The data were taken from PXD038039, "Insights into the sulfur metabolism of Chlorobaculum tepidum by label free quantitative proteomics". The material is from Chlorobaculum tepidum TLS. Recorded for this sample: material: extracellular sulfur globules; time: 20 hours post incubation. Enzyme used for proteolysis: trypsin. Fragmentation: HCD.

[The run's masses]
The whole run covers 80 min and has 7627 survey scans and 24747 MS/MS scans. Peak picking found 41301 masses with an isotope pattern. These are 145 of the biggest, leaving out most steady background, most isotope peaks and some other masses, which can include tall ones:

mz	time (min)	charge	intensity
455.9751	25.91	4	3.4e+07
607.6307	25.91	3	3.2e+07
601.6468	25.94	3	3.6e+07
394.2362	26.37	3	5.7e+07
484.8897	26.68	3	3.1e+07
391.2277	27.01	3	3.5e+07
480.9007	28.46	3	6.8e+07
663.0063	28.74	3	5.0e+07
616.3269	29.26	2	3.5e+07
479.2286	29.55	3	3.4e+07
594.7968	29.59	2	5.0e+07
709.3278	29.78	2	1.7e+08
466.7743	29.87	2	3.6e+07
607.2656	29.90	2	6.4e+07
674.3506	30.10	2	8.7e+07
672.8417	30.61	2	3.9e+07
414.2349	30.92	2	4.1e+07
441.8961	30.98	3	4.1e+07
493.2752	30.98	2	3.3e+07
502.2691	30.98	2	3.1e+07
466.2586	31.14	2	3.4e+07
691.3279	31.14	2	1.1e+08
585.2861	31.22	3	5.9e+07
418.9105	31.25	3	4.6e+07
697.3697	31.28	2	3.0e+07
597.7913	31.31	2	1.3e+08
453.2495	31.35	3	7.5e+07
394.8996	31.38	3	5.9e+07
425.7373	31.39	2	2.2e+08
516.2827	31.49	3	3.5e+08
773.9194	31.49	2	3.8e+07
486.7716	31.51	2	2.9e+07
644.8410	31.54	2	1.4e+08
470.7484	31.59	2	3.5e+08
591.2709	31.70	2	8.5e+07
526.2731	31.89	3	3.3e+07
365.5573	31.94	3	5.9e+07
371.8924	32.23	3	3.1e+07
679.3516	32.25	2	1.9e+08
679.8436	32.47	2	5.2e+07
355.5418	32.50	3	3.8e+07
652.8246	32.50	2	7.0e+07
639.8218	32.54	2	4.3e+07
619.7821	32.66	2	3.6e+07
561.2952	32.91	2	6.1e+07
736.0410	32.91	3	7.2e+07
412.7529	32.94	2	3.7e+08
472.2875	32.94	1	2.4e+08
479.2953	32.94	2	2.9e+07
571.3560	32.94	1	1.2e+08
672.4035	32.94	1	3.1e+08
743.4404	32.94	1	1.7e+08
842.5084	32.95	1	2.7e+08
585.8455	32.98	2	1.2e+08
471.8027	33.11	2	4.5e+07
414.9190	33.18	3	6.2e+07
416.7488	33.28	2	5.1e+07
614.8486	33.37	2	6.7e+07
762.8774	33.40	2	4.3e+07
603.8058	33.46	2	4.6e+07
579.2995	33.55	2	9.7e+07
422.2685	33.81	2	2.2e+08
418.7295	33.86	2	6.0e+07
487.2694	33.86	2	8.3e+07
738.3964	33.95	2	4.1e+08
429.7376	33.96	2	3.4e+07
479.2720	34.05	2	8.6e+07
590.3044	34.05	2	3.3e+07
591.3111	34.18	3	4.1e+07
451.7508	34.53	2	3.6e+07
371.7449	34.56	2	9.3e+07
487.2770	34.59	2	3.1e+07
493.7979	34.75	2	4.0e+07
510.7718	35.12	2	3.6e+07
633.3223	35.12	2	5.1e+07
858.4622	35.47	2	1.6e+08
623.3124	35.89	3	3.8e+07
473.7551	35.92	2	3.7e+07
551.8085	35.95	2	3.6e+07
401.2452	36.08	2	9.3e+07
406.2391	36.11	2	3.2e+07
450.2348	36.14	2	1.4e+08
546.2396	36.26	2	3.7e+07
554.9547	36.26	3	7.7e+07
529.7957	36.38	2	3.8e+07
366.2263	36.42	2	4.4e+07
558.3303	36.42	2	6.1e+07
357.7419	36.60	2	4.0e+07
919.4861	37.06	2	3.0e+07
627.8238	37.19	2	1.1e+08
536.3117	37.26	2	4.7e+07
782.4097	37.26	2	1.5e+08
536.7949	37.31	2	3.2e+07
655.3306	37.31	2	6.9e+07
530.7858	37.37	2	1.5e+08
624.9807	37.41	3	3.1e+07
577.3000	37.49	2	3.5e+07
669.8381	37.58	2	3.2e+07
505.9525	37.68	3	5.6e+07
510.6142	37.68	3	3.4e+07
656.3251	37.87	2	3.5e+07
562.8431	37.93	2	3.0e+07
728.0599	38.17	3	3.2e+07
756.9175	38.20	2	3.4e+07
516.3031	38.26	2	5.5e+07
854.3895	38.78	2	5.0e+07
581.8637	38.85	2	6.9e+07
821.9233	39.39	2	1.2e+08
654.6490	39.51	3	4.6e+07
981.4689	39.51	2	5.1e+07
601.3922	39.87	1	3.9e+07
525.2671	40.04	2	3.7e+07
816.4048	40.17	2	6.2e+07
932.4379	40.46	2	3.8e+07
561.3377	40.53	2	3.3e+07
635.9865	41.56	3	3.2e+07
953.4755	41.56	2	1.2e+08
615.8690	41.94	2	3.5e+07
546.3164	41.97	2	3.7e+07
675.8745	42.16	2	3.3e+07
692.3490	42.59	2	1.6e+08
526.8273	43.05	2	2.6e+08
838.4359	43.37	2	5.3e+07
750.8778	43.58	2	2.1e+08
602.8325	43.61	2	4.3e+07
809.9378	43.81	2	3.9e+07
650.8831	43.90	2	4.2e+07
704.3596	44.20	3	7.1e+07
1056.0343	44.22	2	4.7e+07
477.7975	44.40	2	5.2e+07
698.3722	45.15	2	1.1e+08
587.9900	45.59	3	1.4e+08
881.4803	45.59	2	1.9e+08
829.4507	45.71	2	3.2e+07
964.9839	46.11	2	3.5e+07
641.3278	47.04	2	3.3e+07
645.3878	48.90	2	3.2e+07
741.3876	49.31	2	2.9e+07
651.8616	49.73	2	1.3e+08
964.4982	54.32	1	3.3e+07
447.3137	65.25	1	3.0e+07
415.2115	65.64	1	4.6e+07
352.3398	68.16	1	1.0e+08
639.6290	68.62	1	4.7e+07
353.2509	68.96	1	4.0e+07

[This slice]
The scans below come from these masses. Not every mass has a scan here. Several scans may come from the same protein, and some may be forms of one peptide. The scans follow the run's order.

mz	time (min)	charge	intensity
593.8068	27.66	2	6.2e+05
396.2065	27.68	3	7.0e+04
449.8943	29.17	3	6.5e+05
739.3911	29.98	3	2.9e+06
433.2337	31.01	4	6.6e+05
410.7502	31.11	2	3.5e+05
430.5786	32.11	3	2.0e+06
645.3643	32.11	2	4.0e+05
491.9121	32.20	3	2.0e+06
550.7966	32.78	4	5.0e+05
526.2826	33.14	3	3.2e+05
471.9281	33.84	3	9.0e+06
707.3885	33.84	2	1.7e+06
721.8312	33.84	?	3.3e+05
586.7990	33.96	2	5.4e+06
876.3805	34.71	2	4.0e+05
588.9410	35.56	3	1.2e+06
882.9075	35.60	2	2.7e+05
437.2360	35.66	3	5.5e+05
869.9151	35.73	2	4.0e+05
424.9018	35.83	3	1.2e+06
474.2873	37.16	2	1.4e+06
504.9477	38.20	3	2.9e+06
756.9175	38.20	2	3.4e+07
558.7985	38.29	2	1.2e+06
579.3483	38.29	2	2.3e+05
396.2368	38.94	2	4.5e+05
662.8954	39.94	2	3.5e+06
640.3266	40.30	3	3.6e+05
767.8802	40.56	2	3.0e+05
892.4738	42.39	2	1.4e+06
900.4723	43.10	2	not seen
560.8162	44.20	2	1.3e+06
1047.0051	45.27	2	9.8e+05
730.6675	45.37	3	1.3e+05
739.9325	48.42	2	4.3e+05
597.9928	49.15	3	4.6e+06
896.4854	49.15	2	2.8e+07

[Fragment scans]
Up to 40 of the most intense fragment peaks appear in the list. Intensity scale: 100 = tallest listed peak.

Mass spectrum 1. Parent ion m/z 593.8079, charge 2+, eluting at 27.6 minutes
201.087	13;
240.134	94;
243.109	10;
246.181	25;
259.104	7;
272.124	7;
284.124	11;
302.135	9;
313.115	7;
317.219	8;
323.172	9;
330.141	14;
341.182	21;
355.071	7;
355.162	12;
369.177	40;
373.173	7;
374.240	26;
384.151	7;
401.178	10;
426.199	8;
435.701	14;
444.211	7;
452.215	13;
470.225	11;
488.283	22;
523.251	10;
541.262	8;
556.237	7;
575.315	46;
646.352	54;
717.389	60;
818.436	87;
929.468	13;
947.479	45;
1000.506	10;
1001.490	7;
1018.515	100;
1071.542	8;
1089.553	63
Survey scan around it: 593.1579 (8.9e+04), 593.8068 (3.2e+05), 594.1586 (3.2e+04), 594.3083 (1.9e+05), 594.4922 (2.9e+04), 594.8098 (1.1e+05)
Top candidate: PAAETAASNGAVK
Confidence in the match: firm
Protein: Phosphate-binding protein (CT0895, Q8KDZ9)
Assigned peaks:
int(AE)	201.087
b3	240.134
int(NGA)	243.109
y2	246.181
int(SNG)	259.104
int(AAE)	272.124
int(AET-H2O)	284.124
int(AET)	302.135
y3	317.219
int(ASNG)	330.141
a4	341.182
b4	369.177
int(AAET)	373.173
y4	374.240
b5-H2O	452.215
b5	470.225
y5	488.283
b6-H2O	523.251
b6	541.262
y6	575.315
y7	646.352
y8	717.389
y9	818.436
y10-H2O	929.468
y10	947.479
y11-H2O	1000.506
y11-NH3	1001.490
y11	1018.515
y12-H2O	1071.542
y12	1089.553

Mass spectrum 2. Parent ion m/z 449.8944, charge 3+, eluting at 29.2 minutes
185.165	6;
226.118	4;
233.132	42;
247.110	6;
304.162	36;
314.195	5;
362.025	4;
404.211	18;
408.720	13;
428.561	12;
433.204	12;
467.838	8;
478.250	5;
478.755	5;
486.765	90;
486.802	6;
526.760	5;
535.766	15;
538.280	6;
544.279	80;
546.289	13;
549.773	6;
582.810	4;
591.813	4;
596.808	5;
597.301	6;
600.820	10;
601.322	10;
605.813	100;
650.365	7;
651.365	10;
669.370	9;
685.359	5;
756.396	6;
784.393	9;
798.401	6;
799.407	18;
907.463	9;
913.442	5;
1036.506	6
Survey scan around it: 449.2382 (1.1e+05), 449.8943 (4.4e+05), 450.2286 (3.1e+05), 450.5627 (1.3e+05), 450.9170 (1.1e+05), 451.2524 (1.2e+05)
Top candidate: M(+15.99)IDGVNRIEER
Confidence in the match: firm
Protein: Oxidoreductase, short-chain dehydrogenase/reductase family (CT1774, Q8KBL2)
Assigned peaks:
a2	233.132
y2	304.162
y6++	408.720
precursor-CH4SO+++	428.561
y3	433.204
y8-NH3++	478.250
y8-NH3++ isotope	478.755
y8++	486.765
y9-NH3++	535.766
y9++	544.279
y4	546.289
y10-H2O++	591.813
y10++	600.820
y10++ isotope	601.322
y5-NH3	685.359
y6-NH3	799.407

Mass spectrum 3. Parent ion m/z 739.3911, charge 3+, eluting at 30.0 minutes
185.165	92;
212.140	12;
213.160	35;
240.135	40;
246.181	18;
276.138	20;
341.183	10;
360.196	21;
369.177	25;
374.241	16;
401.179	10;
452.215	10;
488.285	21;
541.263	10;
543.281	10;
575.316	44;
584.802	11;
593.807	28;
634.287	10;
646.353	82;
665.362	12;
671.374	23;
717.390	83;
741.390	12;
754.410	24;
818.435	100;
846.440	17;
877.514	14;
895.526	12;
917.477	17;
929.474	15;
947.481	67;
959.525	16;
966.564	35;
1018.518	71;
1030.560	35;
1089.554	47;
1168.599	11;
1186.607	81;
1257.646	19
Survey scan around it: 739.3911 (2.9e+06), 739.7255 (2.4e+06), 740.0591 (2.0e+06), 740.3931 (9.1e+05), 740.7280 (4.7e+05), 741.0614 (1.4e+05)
Relative to scan 1, the neutral mass is about 1029.55 Da heavier. Shared peaks include scan 1's y4, y6, y7, y8, y9, y10, y11 and y12.
Top candidate: LVM(+15.99)KDDKIAPAAETAASNGAVK
Confidence in the match: firm
Protein: Phosphate-binding protein (CT0895, Q8KDZ9)
Assigned peaks:
a2	185.165
b2	213.160
int(APA)	240.135
y2	246.181
int(M(+15.99)K)	276.138
b3	360.196
int(PAAE)	369.177
y4	374.241
int(PAAETA)	541.263
y6	575.316
y13-H2O++	584.802
y13++	593.807
y7	646.353
y8	717.390
b14-H2O++	741.390
y9	818.435
b7	846.440
b8-CH4SO	895.526
y10-H2O	929.474
y10	947.481
b8	959.525
b9-CH4SO	966.564
y11	1018.518
b9	1030.560
y12	1089.554
y13-H2O	1168.599
y13	1186.607
y14	1257.646

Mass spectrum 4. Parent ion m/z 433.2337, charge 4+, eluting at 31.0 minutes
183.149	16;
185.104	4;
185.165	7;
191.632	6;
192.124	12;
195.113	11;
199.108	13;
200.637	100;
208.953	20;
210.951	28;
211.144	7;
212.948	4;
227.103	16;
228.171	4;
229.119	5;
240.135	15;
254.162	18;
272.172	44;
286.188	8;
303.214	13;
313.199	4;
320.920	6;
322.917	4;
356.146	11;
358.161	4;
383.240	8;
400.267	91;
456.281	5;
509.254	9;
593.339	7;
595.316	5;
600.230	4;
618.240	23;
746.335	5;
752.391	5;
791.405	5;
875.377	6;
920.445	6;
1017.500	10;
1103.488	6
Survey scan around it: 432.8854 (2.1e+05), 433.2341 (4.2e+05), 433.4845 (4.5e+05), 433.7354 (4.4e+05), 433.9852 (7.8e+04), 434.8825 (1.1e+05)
Top candidate: KVLDEKPEEFDPRK
Confidence in the match: firm
Protein: fructose-bisphosphate aldolase (fbaA, Q8KDJ7)
Assigned peaks:
y3-NH3++	192.124
int(PE-CO)	199.108
y3++	200.637
b2-NH3	211.144
int(PE)	227.103
b2	228.171
int(LD)	229.119
int(PR)	254.162
y2-NH3	286.188
y2	303.214
int(PEE)	356.146
int(LDE)	358.161
y3-NH3	383.240
y3	400.267
b4	456.281
y8++	509.254
int(PEEFD)	618.240
y6	791.405
y7	920.445
y8	1017.500

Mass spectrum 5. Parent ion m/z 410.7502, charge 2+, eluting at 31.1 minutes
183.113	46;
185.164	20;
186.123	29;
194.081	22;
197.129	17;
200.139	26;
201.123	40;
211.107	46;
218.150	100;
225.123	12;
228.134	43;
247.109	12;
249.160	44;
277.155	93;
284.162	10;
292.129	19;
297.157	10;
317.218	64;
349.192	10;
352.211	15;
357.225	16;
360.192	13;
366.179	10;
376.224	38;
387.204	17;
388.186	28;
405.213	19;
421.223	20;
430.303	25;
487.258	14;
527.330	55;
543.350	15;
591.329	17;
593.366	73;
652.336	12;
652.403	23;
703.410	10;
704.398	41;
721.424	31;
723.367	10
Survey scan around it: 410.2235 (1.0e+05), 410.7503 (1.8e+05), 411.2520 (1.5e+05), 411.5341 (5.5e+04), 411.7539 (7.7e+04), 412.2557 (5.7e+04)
Top candidate: VQYLVAK
Confidence in the match: firm
Protein: DNA 3'-5' helicase (uvrD, Q8KFI3)
Assigned peaks:
a2	200.139
y2-NH3	201.123
b2-NH3	211.107
y2	218.150
b2	228.134
int(YL-CO)	249.160
int(YL)	277.155
int(QY)	292.129
y3	317.218
int(YLV)	376.224
int(QYL)	405.213
y4	430.303
b4-NH3	487.258
y5	593.366
y6-NH3	704.398
y6	721.424

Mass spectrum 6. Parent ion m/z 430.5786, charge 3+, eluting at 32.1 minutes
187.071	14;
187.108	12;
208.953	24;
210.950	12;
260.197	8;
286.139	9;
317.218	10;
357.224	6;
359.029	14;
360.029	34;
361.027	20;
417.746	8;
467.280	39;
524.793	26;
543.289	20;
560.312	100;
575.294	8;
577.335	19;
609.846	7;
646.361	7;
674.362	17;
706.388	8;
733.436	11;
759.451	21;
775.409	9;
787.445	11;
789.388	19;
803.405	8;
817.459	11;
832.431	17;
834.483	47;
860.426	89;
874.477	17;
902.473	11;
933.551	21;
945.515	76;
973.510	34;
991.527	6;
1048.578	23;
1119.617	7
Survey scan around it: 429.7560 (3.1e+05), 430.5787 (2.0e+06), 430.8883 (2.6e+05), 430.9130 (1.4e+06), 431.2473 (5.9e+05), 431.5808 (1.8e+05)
Top candidate: AVADVTRPYGIK
Confidence in the match: firm
Protein: Hydrogenase, putative (CT0474, Q8KF58)
Assigned peaks:
int(AD)	187.071
y2	260.197
int(VAD)	286.139
y3	317.218
int(VTR)	357.224
y7++	417.746
y8++	467.280
y9++	524.793
y10++	560.312
y5	577.335
y11++	609.846
y6	733.436
y7-NH3	817.459
y7	834.483
y8	933.551
a9	945.515
b9	973.510
y9	1048.578
y10	1119.617

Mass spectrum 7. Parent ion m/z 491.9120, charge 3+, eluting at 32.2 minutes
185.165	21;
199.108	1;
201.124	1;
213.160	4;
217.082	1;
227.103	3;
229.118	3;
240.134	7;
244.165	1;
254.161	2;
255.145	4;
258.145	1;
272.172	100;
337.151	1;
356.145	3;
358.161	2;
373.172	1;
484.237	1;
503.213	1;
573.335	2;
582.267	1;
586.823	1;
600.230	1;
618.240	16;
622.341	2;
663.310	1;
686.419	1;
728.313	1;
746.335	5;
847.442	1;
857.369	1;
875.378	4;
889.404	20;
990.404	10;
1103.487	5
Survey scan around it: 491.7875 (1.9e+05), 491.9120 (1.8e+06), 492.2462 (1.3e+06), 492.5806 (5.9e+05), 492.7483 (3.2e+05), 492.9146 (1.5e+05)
Top candidate: VLDEKPEEFDPR
Confidence in the match: good
Protein: fructose-bisphosphate aldolase (fbaA, Q8KDJ7)
Assigned peaks:
a2	185.165
int(PE-CO)	199.108
int(LD-CO)	201.124
b2	213.160
int(PE)	227.103
int(LD)	229.118
int(EK-H2O)	240.134
y2-H2O	254.161
y2-NH3	255.145
int(EK)	258.145
y2	272.172
int(PEE)	356.145
int(LDE)	358.161
int(DEK)	373.172
int(EKPE)	484.237
int(PEEF)	503.213
int(PEEFD)	618.240
y5	663.310
y7	889.404

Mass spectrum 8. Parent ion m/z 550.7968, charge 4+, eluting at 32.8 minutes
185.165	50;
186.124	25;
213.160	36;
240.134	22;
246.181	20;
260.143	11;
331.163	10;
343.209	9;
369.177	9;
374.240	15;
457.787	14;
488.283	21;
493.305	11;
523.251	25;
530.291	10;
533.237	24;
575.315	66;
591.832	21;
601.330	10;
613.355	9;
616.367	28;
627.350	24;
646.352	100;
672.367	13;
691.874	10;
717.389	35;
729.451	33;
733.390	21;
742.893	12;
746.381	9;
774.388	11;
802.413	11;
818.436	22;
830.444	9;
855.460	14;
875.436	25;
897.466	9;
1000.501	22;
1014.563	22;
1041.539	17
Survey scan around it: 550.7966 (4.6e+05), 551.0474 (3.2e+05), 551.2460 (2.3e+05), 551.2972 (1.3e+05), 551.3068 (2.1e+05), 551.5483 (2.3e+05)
Relative to scan 3, this peptide measures about 15.99 Da lighter. Shared peaks include scan 3's b2, y2, y4, y6, y7, y8 and y9. Shifted by that mass: that scan's b7 to 830.444, b9 to 1014.563.
Top candidate: LVMKDDKIAPAAETAASNGAVK
Confidence in the match: firm
Protein: Phosphate-binding protein (CT0895, Q8KDZ9)
Assigned peaks:
a2	185.165
b2	213.160
int(APA)	240.134
y2	246.181
int(MK)	260.143
int(TAAS)	331.163
int(PAAE)	369.177
y4	374.240
y5	488.283
y6	575.315
b11++	591.832
b12++	627.350
y7	646.352
b13++	691.874
y8	717.389
b14-H2O++	733.390
y9	818.436
b7	830.444
y11-H2O	1000.501
b9	1014.563

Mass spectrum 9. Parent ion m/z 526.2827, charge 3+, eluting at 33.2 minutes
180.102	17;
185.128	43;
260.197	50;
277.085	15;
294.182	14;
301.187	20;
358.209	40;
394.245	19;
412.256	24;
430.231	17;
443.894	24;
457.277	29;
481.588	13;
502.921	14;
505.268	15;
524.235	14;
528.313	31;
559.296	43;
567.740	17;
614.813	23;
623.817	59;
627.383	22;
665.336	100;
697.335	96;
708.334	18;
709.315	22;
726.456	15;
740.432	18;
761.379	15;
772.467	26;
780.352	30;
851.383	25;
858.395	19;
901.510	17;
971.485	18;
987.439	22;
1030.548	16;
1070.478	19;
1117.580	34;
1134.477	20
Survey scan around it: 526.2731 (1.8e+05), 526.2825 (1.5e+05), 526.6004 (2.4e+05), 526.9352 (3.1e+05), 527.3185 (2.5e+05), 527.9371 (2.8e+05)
Top candidate: IKNGITVAAGQDDFK
Confidence in the match: good
Protein: Aminotransferase, class V (CT0070, Q8KG98)
Assigned peaks:
y2	294.182
y4	524.235
b6	627.383
y6	709.315
b7	726.456
y7	780.352
y8	851.383
Likely co-fragmented peptide: ALM(+15.99)ESEELRNELK, charge 3, m/z 526.60; its peaks: b2 185.128, y2 260.197, y6 772.467, y7 901.510, y8 1030.548, y9 1117.580

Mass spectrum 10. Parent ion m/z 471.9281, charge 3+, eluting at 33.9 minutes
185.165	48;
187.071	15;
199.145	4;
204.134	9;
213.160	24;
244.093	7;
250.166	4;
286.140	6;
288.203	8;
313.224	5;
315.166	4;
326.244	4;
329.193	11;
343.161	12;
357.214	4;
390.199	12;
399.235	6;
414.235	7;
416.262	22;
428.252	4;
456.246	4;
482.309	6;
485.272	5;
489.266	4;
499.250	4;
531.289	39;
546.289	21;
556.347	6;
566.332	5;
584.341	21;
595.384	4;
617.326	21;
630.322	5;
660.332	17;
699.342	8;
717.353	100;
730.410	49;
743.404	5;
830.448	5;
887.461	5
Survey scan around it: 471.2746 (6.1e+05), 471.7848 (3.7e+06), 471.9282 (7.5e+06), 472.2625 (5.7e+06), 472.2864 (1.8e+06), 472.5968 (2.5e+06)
Top candidate: LKDAVGIGEDQLR
Confidence in the match: firm
Protein: fructose-bisphosphate aldolase (fbaA, Q8KDJ7)
Assigned peaks:
int(DA)	187.071
int(DQ)	244.093
int(DAV)	286.140
y2	288.203
int(KDA)	315.166
int(DAVG)	343.161
b3	357.214
y3-NH3	399.235
int(KDAV)	414.235
y3	416.262
b4	428.252
y4	531.289
a6	556.347
b6-H2O	566.332
b6	584.341
y5	660.332
y6-H2O	699.342
y6	717.353
y8	887.461
Likely co-fragmented peptide: VILAGVGEGK, charge 2, m/z 471.78; its peaks: y2 204.134, b2 213.160, b3 326.244, y4 390.199, y5 489.266, y6 546.289, y7 617.326, y8 730.410

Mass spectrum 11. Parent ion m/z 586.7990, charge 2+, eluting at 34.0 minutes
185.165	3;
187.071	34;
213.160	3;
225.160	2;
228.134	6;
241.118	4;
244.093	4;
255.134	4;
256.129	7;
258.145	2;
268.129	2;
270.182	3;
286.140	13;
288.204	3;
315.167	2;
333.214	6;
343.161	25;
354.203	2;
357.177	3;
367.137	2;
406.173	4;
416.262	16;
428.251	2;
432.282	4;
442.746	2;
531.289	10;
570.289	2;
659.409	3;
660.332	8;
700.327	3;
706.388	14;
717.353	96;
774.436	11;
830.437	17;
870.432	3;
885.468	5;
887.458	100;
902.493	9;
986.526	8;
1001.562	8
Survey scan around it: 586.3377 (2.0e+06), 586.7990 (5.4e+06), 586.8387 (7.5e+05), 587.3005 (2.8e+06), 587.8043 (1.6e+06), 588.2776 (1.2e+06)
Against scan 10, this peptide measures about 241.18 Da lighter. Shared peaks include scan 10's y2, y3, y4, y5, y6 and y8. Shifted by that mass: scan 10's b4 to 187.071 (b2 here), b6 to 343.161 (b4 here).
Top candidate: DAVGIGEDQLR
Confidence in the match: firm
Protein: fructose-bisphosphate aldolase (fbaA, Q8KDJ7)
Assigned peaks:
b2	187.071
int(AVG)	228.134
int(DQ)	244.093
a3	258.145
b3-H2O	268.129
int(VGI)	270.182
b3	286.140
y2	288.204
a4	315.167
b4	343.161
int(DQL)	357.177
y3	416.262
y4	531.289
y5	660.332
y6-NH3	700.327
y6	717.353
y7	830.437
y8-NH3	870.432
y8	887.458
y9	986.526

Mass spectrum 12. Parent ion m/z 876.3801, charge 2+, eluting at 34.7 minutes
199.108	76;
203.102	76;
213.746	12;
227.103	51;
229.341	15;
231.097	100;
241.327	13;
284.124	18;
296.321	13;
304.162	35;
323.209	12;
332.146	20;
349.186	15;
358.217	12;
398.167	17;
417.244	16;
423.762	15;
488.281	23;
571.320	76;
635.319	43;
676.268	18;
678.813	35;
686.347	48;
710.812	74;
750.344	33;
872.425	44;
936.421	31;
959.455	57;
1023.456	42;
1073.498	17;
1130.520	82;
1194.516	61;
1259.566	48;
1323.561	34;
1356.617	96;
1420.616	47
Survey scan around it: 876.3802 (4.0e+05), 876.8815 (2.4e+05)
Top candidate: TETPEGNSWDM(+15.99)AIER
Confidence in the match: firm
Protein: Uncharacterized protein (CT0059, Q8KGA9)
Assigned peaks:
int(TP)	199.108
a2	203.102
int(PE)	227.103
b2	231.097
int(PEG)	284.124
y2	304.162
b3	332.146
int(PEGN)	398.167
y3	417.244
y4	488.281
y5-CH4SO	571.320
y5	635.319
y12-CH4SO++	678.813
y6-CH4SO	686.347
y12++	710.812
y6	750.344
y7-CH4SO	872.425
y7	936.421
y8-CH4SO	959.455
y8	1023.456
y9-CH4SO	1073.498
y10-CH4SO	1130.520
y10	1194.516
y11-CH4SO	1259.566
y11	1323.561
y12-CH4SO	1356.617
y12	1420.616

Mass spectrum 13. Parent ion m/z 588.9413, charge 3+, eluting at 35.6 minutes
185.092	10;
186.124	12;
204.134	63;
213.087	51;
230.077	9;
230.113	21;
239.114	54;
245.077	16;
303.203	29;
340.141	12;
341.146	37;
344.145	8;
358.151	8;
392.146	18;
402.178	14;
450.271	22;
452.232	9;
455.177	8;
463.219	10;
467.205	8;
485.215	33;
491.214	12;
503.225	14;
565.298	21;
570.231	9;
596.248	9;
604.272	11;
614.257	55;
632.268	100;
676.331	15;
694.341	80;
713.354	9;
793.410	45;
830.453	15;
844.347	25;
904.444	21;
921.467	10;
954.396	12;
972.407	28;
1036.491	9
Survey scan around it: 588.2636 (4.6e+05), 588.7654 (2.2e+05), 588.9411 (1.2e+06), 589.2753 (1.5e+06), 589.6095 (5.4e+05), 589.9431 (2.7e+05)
Top candidate: HTYTEPDQVEDFVGK
Confidence in the match: firm
Protein: fructose-bisphosphate aldolase (fbaA, Q8KDJ7)
Assigned peaks:
int(PD-CO)	185.092
y2-H2O	186.124
y2	204.134
int(PD)	213.087
b2	239.114
int(ED)	245.077
y3	303.203
int(PDQ)	341.146
int(VED)	344.145
int(EDF)	392.146
b3	402.178
y4	450.271
y8-H2O++	452.232
b4-H2O	485.215
int(YTEP)	491.214
b4	503.225
y5	565.298
a5	604.272
b5-H2O	614.257
b5	632.268
y6-H2O	676.331
y6	694.341
y7	793.410
b7	844.347
y8-NH3	904.444
y8	921.467
b8-H2O	954.396
b8	972.407
y9	1036.491

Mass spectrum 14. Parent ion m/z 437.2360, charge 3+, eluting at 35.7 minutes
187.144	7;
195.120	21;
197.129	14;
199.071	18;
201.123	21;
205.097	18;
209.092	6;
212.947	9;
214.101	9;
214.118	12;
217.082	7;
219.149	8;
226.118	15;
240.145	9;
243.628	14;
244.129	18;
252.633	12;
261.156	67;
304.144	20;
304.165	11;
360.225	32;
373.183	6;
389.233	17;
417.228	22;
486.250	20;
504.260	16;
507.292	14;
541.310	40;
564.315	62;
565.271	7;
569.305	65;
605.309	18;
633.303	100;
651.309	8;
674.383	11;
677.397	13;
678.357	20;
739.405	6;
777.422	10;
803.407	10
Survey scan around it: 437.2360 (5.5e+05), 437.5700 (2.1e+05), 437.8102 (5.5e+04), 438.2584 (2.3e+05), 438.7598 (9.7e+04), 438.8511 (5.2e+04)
Top candidate: RM(+15.99)ISELGFVNK
Confidence in the match: firm
Protein: Phosphate-binding protein (CT0895, Q8KDZ9)
Assigned peaks:
int(SE-H2O)	199.071
int(IS)	201.123
int(GF)	205.097
int(VN)	214.118
int(SE)	217.082
b2-CH4SO	240.145
b4-H2O++	243.628
y2-NH3	244.129
b4++	252.633
y2	261.156
b2	304.144
int(GFV)	304.165
y3	360.225
a3	389.233
b3	417.228
b4-H2O	486.250
b4	504.260
y4	507.292
y5	564.315
b5-CH4SO	569.305
a5	605.309
b5	633.303
y6	677.397
b7-CH4SO	739.405
b7	803.407

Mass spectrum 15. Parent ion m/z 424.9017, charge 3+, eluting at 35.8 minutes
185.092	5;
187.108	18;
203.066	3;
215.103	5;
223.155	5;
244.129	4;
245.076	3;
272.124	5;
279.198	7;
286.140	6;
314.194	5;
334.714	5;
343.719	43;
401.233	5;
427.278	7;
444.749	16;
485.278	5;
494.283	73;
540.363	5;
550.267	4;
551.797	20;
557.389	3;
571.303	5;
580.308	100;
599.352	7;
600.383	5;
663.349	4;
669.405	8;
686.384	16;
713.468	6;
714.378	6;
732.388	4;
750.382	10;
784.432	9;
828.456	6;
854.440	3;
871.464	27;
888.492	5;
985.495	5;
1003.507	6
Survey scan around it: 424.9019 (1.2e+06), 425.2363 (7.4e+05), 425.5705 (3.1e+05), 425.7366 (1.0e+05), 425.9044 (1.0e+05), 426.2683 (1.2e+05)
Top candidate: IGDVSDELLRR
Confidence in the match: firm
Protein: Oxidoreductase, short-chain dehydrogenase/reductase family (CT1774, Q8KBL2)
Assigned peaks:
int(VS)	187.108
int(SD)	203.066
int(DV)	215.103
int(DE)	245.076
int(GDV)	272.124
y4++	279.198
b3	286.140
y2-NH3	314.194
y5-H2O++	334.714
y5++	343.719
y6++	401.233
y3-NH3	427.278
y7++	444.749
y8-H2O++	485.278
y8++	494.283
y4-NH3	540.363
y9++	551.797
y4	557.389
y10-H2O++	571.303
y10++	580.308
y5-NH3	669.405
y6-NH3	784.432
y7-NH3	871.464
y7	888.492

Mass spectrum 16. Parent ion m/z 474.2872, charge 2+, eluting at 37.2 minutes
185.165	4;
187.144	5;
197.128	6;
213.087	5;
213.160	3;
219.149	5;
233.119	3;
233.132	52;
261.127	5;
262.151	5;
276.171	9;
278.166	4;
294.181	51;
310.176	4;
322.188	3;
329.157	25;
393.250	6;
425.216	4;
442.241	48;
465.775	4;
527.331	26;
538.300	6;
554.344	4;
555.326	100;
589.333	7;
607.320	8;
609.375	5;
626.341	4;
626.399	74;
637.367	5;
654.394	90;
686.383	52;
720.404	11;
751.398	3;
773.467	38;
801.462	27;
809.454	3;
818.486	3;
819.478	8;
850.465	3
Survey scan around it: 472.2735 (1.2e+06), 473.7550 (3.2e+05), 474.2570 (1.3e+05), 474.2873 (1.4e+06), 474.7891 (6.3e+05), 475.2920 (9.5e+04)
Top candidate: RGDIIVFK
Confidence in the match: firm
Protein: Signal peptidase I (lepB, Q8KCH1)
Assigned peaks:
int(IV-CO)	185.165
int(IV)	213.160
y2-H2O	276.171
b5++	278.166
y2	294.181
b3	329.157
y3	393.250
b4-NH3	425.216
b4	442.241
precursor-NH3++	465.775
a5	527.331
b5-NH3	538.300
b5	555.326
a6	626.399
b6-NH3	637.367
b6	654.394
a7	773.467
b7	801.462

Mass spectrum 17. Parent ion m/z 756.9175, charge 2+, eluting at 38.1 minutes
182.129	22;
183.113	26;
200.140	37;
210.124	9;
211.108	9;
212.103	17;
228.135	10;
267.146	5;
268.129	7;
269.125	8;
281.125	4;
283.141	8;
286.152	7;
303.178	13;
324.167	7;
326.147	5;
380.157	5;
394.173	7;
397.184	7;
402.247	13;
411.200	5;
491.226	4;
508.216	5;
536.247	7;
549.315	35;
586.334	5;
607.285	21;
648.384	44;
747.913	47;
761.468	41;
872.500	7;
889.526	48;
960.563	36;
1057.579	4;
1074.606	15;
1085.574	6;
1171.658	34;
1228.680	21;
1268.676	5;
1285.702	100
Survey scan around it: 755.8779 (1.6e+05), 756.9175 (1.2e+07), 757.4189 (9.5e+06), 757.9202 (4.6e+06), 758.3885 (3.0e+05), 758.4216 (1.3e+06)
Top candidate: QVGGPNAQIVFVQR
Confidence in the match: firm
Protein: Phosphate-binding protein (CT0895, Q8KDZ9)
Assigned peaks:
a2	200.140
b2-H2O	210.124
b2-NH3	211.108
int(PN)	212.103
b2	228.135
b3-H2O	267.146
b3-NH3	268.129
int(GPN)	269.125
int(PNA)	283.141
y2-NH3	286.152
y2	303.178
b4-H2O	324.167
int(GGPN)	326.147
y3	402.247
int(PNAQ)	411.200
b6-NH3	536.247
y4	549.315
y10++	586.334
b7-NH3	607.285
y5	648.384
precursor-H2O++	747.913
y6	761.468
y7-NH3	872.500
y7	889.526
y8	960.563
y9-NH3	1057.579
y9	1074.606
y10	1171.658
y11	1228.680
y12-NH3	1268.676
y12	1285.702

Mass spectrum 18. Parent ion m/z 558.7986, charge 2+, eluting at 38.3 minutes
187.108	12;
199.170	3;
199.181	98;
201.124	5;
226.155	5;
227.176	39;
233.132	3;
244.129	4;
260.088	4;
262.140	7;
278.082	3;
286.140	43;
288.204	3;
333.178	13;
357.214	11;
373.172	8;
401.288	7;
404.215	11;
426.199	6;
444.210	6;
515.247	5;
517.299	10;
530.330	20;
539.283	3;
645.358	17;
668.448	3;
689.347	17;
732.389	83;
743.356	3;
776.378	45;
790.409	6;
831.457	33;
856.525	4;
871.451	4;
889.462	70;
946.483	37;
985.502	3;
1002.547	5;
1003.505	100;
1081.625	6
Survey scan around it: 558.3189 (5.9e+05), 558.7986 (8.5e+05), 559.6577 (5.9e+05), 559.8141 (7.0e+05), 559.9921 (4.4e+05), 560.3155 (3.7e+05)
Against scan 15, this peptide measures about 156.10 Da lighter. Recurring here: scan 15's b3. Shifted by that mass: that scan's y4 to 401.288 (y3 here), y7 to 732.389 (y6 here).
Top candidate: IGDVSDELLR
Confidence in the match: firm
Protein: Oxidoreductase, short-chain dehydrogenase/reductase family (CT1774, Q8KBL2)
Assigned peaks:
int(VS)	187.108
int(LL-CO)	199.181
int(LL)	227.176
b3	286.140
y2	288.204
y3	401.288
y4	530.330
y5	645.358
y6	732.389
y7	831.457
y8	946.483
y9-H2O	985.502
y9	1003.505

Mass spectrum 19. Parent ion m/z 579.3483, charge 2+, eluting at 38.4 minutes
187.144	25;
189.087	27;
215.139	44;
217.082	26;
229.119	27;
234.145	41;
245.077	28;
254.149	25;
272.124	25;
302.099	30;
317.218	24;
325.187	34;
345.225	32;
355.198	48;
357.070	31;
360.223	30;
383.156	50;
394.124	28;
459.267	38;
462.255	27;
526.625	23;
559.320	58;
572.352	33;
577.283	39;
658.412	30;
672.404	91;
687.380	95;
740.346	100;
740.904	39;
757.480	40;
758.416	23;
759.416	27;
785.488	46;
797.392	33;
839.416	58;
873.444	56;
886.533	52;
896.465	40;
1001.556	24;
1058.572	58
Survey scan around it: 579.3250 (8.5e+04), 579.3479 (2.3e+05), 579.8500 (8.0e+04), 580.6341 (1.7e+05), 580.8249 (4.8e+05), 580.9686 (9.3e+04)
Top candidate: GTITIIAQGVGK
Confidence in the match: good
Protein: Hydrogenase, putative (CT0474, Q8KF58)
Assigned peaks:
b3-H2O	254.149
b4-H2O	355.198
y4	360.223
y6	559.320
y7	672.404
y8	785.488
y9	886.533

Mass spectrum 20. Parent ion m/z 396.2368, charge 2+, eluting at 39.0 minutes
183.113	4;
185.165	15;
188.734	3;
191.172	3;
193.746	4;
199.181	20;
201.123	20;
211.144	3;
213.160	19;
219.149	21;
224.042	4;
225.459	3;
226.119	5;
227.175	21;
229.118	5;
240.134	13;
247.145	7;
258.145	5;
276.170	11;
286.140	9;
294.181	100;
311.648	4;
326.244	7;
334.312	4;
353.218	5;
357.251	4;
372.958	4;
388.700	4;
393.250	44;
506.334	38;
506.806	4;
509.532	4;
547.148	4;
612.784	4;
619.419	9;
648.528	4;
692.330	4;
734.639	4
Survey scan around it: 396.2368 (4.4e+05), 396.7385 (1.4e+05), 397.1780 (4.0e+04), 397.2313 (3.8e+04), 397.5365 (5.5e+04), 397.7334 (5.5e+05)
Relative to scan 16, this peptide measures about 156.10 Da lighter. The peaks in common include that scan's y2 and y3. Moved by the same mass: that scan's b4 to 286.140 (b3 here).
Top candidate: GDIIVFK
Confidence in the match: firm
Protein: Signal peptidase I (lepB, Q8KCH1)
Assigned peaks:
int(IV-CO)	185.165
int(II-CO)	199.181
int(DI-CO)	201.123
int(IV)	213.160
int(VF-CO)	219.149
int(II)	227.175
int(DI)	229.118
int(VF)	247.145
a3	258.145
y2-H2O	276.170
b3	286.140
y2	294.181
int(IIV)	326.244
y3	393.250
y4	506.334
y5	619.419

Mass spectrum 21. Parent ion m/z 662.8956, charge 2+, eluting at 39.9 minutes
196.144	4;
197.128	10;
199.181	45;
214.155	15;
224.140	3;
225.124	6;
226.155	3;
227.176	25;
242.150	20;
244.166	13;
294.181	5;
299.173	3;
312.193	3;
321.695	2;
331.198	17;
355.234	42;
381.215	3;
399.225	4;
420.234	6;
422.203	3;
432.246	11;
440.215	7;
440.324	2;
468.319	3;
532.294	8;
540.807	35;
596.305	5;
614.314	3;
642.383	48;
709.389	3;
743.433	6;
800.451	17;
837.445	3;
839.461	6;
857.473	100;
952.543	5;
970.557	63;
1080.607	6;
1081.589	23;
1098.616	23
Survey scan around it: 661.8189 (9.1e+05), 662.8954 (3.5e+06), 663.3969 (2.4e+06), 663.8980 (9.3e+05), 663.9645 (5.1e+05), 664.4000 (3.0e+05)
Top candidate: IIQLGGTPLTSPK
Confidence in the match: firm
Protein: Ferritin/DPS domain-containing protein (CT1328, Q8KCT3)
Assigned peaks:
a2	199.181
int(IQ-CO)	214.155
y2-H2O	226.155
b2	227.176
int(IQ)	242.150
y2	244.166
int(TPL-H2O)	294.181
int(QLG)	299.173
int(TPL)	312.193
y6++	321.695
y3	331.198
b3	355.234
int(PLTS)	399.225
y9-H2O++	420.234
y4	432.246
a4	440.324
b4	468.319
y11-H2O++	540.807
y6	642.383
y7	743.433
y8	800.451
y9-H2O	839.461
y9	857.473
y10-H2O	952.543
y10	970.557
y11-H2O	1080.607
y11-NH3	1081.589
y11	1098.616

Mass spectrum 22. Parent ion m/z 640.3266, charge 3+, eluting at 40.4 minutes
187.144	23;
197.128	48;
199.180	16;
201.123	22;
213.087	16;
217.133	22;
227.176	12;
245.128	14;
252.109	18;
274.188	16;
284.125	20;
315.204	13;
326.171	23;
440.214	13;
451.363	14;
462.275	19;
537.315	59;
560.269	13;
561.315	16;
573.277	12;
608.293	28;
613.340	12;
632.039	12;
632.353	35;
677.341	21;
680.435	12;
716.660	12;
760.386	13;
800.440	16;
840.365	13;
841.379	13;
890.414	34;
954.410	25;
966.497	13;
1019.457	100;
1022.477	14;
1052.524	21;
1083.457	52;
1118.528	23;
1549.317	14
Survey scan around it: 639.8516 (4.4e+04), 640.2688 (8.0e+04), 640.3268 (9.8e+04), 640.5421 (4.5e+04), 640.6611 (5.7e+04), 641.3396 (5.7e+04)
Top candidate: NHPLVAPAPDAADLEGFGK
Confidence in the match: good
Protein: Oxidoreductase, short-chain dehydrogenase/reductase family (CT1774, Q8KBL2)
Assigned peaks:
b2	252.109
y11++	560.269
b5	561.315
b6	632.353
b8	800.440
y10	1022.477

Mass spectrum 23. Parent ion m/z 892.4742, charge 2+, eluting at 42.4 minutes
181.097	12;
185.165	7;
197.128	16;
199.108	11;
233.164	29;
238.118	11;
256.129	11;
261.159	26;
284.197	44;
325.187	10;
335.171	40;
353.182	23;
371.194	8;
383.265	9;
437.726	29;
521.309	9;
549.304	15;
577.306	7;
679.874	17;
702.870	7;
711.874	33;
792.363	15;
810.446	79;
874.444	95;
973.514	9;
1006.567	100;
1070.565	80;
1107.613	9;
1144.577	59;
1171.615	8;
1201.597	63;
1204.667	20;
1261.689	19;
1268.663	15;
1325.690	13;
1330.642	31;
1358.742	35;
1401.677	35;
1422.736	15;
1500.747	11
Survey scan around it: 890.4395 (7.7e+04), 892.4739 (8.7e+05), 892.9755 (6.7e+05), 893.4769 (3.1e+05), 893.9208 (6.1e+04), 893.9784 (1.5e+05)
Top candidate: LFTPGPTPVPENVM(+15.99)LR
Confidence in the match: fair
Other contenders: LFTPGPTPVP(+15.99)ENVMLR (speculative)
The peaks do not settle the modification site.
Protein: Aminotransferase, class V (CT0070, Q8KG98), if the peptide is right
Assigned peaks under the best match:
a2	233.164
int(TPG-H2O)	238.118
int(TPG)	256.129
b2	261.159
int(TPGP)	353.182
int(PGPTPV)	549.304
y10-H2O++	577.306
y13-CH4SO++	679.874
y13-H2O++	702.870
y13++	711.874
y7-CH4SO	810.446
y7	874.444
y8	973.514
y9-CH4SO	1006.567
y9	1070.565
y10-CH4SO	1107.613
y10	1171.615
y11-CH4SO	1204.667
y12-CH4SO	1261.689
y11	1268.663
y12	1325.690
y13-CH4SO	1358.742
y13	1422.736

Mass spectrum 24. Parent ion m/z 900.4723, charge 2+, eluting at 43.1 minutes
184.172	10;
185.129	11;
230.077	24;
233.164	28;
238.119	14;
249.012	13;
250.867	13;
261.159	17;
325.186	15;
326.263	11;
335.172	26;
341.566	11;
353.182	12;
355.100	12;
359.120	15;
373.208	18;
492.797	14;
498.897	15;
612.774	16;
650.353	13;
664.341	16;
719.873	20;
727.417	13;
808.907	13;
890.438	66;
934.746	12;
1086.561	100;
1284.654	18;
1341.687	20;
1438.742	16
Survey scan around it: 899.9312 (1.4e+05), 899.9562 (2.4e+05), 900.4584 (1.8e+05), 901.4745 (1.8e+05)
Top candidate: LFTPGPTPVPENVM(+31.99)LR
Confidence in the match: speculative
Protein: Aminotransferase, class V (CT0070, Q8KG98), if the peptide is right
Assigned peaks:
a2	233.164
b2	261.159
int(TPGP)	353.182
y5	664.341
y13++	719.873
y7	890.438
y9	1086.561
y11	1284.654
y12	1341.687
y13	1438.742

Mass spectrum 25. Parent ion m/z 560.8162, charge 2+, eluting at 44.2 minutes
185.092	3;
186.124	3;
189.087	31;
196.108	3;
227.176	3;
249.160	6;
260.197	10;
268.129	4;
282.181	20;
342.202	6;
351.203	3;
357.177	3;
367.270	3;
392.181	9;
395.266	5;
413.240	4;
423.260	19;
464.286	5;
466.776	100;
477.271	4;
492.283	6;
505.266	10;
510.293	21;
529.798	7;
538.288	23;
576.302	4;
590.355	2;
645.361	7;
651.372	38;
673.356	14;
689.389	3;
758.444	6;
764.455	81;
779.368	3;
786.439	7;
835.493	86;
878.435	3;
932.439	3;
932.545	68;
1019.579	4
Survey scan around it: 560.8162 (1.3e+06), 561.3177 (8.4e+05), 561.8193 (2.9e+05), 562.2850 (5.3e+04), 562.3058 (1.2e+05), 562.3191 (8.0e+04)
Top candidate: TSPALLDYLK
Confidence in the match: firm
Protein: Oxidoreductase, short-chain dehydrogenase/reductase family (CT1774, Q8KBL2)
Assigned peaks:
int(SP)	185.092
b2	189.087
int(LL)	227.176
y2	260.197
b3-H2O	268.129
int(PAL)	282.181
int(LLD)	342.202
b4	357.177
int(LDY)	392.181
int(PALL)	395.266
int(ALLD)	413.240
y3	423.260
y8++	466.776
int(LLDY)	505.266
y9++	510.293
y4	538.288
y5	651.372
int(PALLDY)	673.356
y6	764.455
y7	835.493
y8	932.545
y9	1019.579

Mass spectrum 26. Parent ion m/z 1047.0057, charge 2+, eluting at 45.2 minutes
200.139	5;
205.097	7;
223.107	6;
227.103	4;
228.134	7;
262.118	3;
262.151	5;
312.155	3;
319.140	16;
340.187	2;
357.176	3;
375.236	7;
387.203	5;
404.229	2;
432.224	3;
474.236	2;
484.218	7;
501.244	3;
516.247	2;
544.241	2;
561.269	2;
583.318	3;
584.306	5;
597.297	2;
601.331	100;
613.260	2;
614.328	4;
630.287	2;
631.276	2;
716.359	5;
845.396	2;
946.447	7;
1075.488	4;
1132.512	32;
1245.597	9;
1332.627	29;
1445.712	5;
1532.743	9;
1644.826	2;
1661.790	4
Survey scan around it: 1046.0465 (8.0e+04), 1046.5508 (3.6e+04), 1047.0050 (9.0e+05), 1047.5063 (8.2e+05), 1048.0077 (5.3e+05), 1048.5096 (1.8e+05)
Top candidate: GFNLESISIGETEDPEISR
Confidence in the match: firm
Protein: Acetolactate synthase small subunit (ilvN, Q8KER6)
Assigned peaks:
int(NL-CO)	200.139
b2	205.097
int(PE)	227.103
int(NL)	228.134
int(FN)	262.118
y2	262.151
b3	319.140
int(PEI)	340.187
int(NLE)	357.176
y3	375.236
a4	404.229
b4	432.224
b5-NH3	544.241
b5	561.269
y5-H2O	583.318
y5-NH3	584.306
y5	601.331
b6-H2O	630.287
b6-NH3	631.276
y6	716.359
y7	845.396
y8	946.447
y9	1075.488
y10	1132.512
y11	1245.597
y12	1332.627
y13	1445.712
y14	1532.743
y15	1661.790

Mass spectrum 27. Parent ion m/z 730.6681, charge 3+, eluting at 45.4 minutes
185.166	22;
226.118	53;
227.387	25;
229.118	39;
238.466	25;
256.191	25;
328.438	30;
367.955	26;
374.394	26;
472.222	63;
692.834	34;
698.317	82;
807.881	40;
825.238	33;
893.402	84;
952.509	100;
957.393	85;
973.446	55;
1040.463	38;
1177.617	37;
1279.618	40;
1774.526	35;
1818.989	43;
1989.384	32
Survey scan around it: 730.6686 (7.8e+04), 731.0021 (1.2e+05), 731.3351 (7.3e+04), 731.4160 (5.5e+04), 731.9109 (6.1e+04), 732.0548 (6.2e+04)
Top candidate: M(+15.99)PAGVPEFQIFPSM(+15.99)SDYNK
Confidence in the match: tentative
Protein: Signal peptidase I (lepB, Q8KCH1), if the peptide is right
Assigned peaks:
int(PAG)	226.118
b5	472.222
b7	698.317
y8-CH4SO	893.402
y8	957.393
b9	973.446
y9-CH4SO	1040.463

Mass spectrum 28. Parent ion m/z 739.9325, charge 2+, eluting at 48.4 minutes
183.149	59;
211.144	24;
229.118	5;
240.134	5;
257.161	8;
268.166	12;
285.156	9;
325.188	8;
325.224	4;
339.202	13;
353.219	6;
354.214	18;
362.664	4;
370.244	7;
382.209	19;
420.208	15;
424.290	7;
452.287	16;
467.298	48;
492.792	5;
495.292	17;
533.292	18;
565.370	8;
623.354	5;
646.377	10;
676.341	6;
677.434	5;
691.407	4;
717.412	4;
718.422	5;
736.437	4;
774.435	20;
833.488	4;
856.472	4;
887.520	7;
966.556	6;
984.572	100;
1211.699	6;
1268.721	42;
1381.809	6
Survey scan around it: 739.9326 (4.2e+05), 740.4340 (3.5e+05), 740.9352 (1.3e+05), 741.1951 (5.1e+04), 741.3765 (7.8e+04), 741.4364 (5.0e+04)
Top candidate: none found

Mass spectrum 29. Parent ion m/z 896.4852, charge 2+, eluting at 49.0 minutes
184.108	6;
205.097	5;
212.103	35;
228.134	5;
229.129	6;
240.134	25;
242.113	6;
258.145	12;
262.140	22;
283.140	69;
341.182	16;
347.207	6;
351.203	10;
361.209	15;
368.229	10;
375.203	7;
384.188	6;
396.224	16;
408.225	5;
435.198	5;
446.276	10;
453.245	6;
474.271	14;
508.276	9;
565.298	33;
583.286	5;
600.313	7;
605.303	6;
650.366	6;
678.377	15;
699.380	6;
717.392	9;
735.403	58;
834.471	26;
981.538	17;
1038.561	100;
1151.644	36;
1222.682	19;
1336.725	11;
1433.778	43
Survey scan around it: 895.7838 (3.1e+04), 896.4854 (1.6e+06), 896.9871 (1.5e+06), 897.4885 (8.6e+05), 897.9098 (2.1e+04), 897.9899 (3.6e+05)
Top candidate: VASTPNAIGFVGLGFVDK
Confidence in the match: firm
Protein: Phosphate-binding protein (CT0895, Q8KDZ9)
Assigned peaks:
int(PN-CO)	184.108
int(GF)	205.097
int(PN)	212.103
int(GLG)	228.134
b3-H2O	240.134
b3	258.145
y2	262.140
int(PNA)	283.140
b4-H2O	341.182
y3	361.209
int(GLGF)	375.203
int(TPNA)	384.188
int(PNAI)	396.224
int(PNAIG)	453.245
y4	508.276
y5	565.298
int(PNAIGF)	600.313
y6	678.377
y14++	717.392
y7	735.403
y8	834.471
y9	981.538
y10	1038.561
y11	1151.644
y12	1222.682
y13	1336.725
y14	1433.778

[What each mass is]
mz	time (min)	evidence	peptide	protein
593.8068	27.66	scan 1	PAAETAASNGAVK	Phosphate-binding protein (Q8KDZ9)
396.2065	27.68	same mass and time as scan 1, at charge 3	PAAETAASNGAVK	Phosphate-binding protein (Q8KDZ9)
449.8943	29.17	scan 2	M(+15.99)IDGVNRIEER	Oxidoreductase, short-chain dehydrogenase/reductase family (Q8KBL2)
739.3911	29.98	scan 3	LVM(+15.99)KDDKIAPAAETAASNGAVK	Phosphate-binding protein (Q8KDZ9)
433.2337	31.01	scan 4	KVLDEKPEEFDPRK	fbaA
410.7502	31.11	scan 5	VQYLVAK	uvrD
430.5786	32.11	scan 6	AVADVTRPYGIK	Hydrogenase, putative (Q8KF58)
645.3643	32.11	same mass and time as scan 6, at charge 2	AVADVTRPYGIK	Hydrogenase, putative (Q8KF58)
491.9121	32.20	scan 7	VLDEKPEEFDPR	fbaA
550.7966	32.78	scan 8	LVMKDDKIAPAAETAASNGAVK	Phosphate-binding protein (Q8KDZ9)
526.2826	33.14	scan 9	IKNGITVAAGQDDFK	Aminotransferase, class V (Q8KG98)
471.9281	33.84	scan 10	LKDAVGIGEDQLR	fbaA
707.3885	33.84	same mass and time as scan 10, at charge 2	LKDAVGIGEDQLR	fbaA
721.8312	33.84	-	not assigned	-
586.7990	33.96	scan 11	DAVGIGEDQLR	fbaA
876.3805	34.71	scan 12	TETPEGNSWDM(+15.99)AIER	Uncharacterized protein (Q8KGA9)
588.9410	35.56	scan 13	HTYTEPDQVEDFVGK	fbaA
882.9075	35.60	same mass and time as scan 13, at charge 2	HTYTEPDQVEDFVGK	fbaA
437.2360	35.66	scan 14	RM(+15.99)ISELGFVNK	Phosphate-binding protein (Q8KDZ9)
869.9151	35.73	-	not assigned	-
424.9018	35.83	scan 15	IGDVSDELLRR	Oxidoreductase, short-chain dehydrogenase/reductase family (Q8KBL2)
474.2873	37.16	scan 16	RGDIIVFK	lepB
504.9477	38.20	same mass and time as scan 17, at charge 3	QVGGPNAQIVFVQR	Phosphate-binding protein (Q8KDZ9)
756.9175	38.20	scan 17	QVGGPNAQIVFVQR	Phosphate-binding protein (Q8KDZ9)
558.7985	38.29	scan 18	IGDVSDELLR	Oxidoreductase, short-chain dehydrogenase/reductase family (Q8KBL2)
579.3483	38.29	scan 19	GTITIIAQGVGK	Hydrogenase, putative (Q8KF58)
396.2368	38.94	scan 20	GDIIVFK	lepB
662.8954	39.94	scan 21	IIQLGGTPLTSPK	Ferritin/DPS domain-containing protein (Q8KCT3)
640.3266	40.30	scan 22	NHPLVAPAPDAADLEGFGK	Oxidoreductase, short-chain dehydrogenase/reductase family (Q8KBL2)
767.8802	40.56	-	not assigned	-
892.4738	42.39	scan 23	LFTPGPTPVPENVM(+15.99)LR (uncertain)	Aminotransferase, class V (Q8KG98), if the peptide is right
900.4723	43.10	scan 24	LFTPGPTPVPENVM(+31.99)LR (only a guess)	Aminotransferase, class V (Q8KG98), if the peptide is right
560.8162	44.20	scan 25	TSPALLDYLK	Oxidoreductase, short-chain dehydrogenase/reductase family (Q8KBL2)
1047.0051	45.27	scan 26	GFNLESISIGETEDPEISR	ilvN
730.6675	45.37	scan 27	M(+15.99)PAGVPEFQIFPSM(+15.99)SDYNK (uncertain)	lepB, if the peptide is right
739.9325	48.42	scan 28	not assigned	-
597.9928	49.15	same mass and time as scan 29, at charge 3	VASTPNAIGFVGLGFVDK	Phosphate-binding protein (Q8KDZ9)
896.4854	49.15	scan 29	VASTPNAIGFVGLGFVDK	Phosphate-binding protein (Q8KDZ9)

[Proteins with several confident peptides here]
- Scans 1, 3, 8, 14, 17 and 29: 5 peptides of Phosphate-binding protein (CT0895, Q8KDZ9). These scans cover residues 139-152, 165-186, 189-206 and 260-270 of its 270 residues.
- Scans 2, 15, 18, 22 and 25: 5 peptides of Oxidoreductase, short-chain dehydrogenase/reductase family (CT1774, Q8KBL2). These scans cover residues 223-233, 285-294, 317-335 and 535-545 of its 694 residues.
- Scans 4, 7, 10, 11 and 13: 5 peptides of fructose-bisphosphate aldolase (fbaA, Q8KDJ7). These scans cover residues 164-178, 245-257 and 283-296 of its 323 residues.
- Scans 6 and 19: 2 peptides of Hydrogenase, putative (CT0474, Q8KF58). These scans cover residues 57-68 and 195-206 of its 281 residues.
- Scans 16 and 20: 2 peptides of Signal peptidase I (lepB, Q8KCH1). These scans cover residues 85-92 of its 280 residues. Scan 27 may belong here too.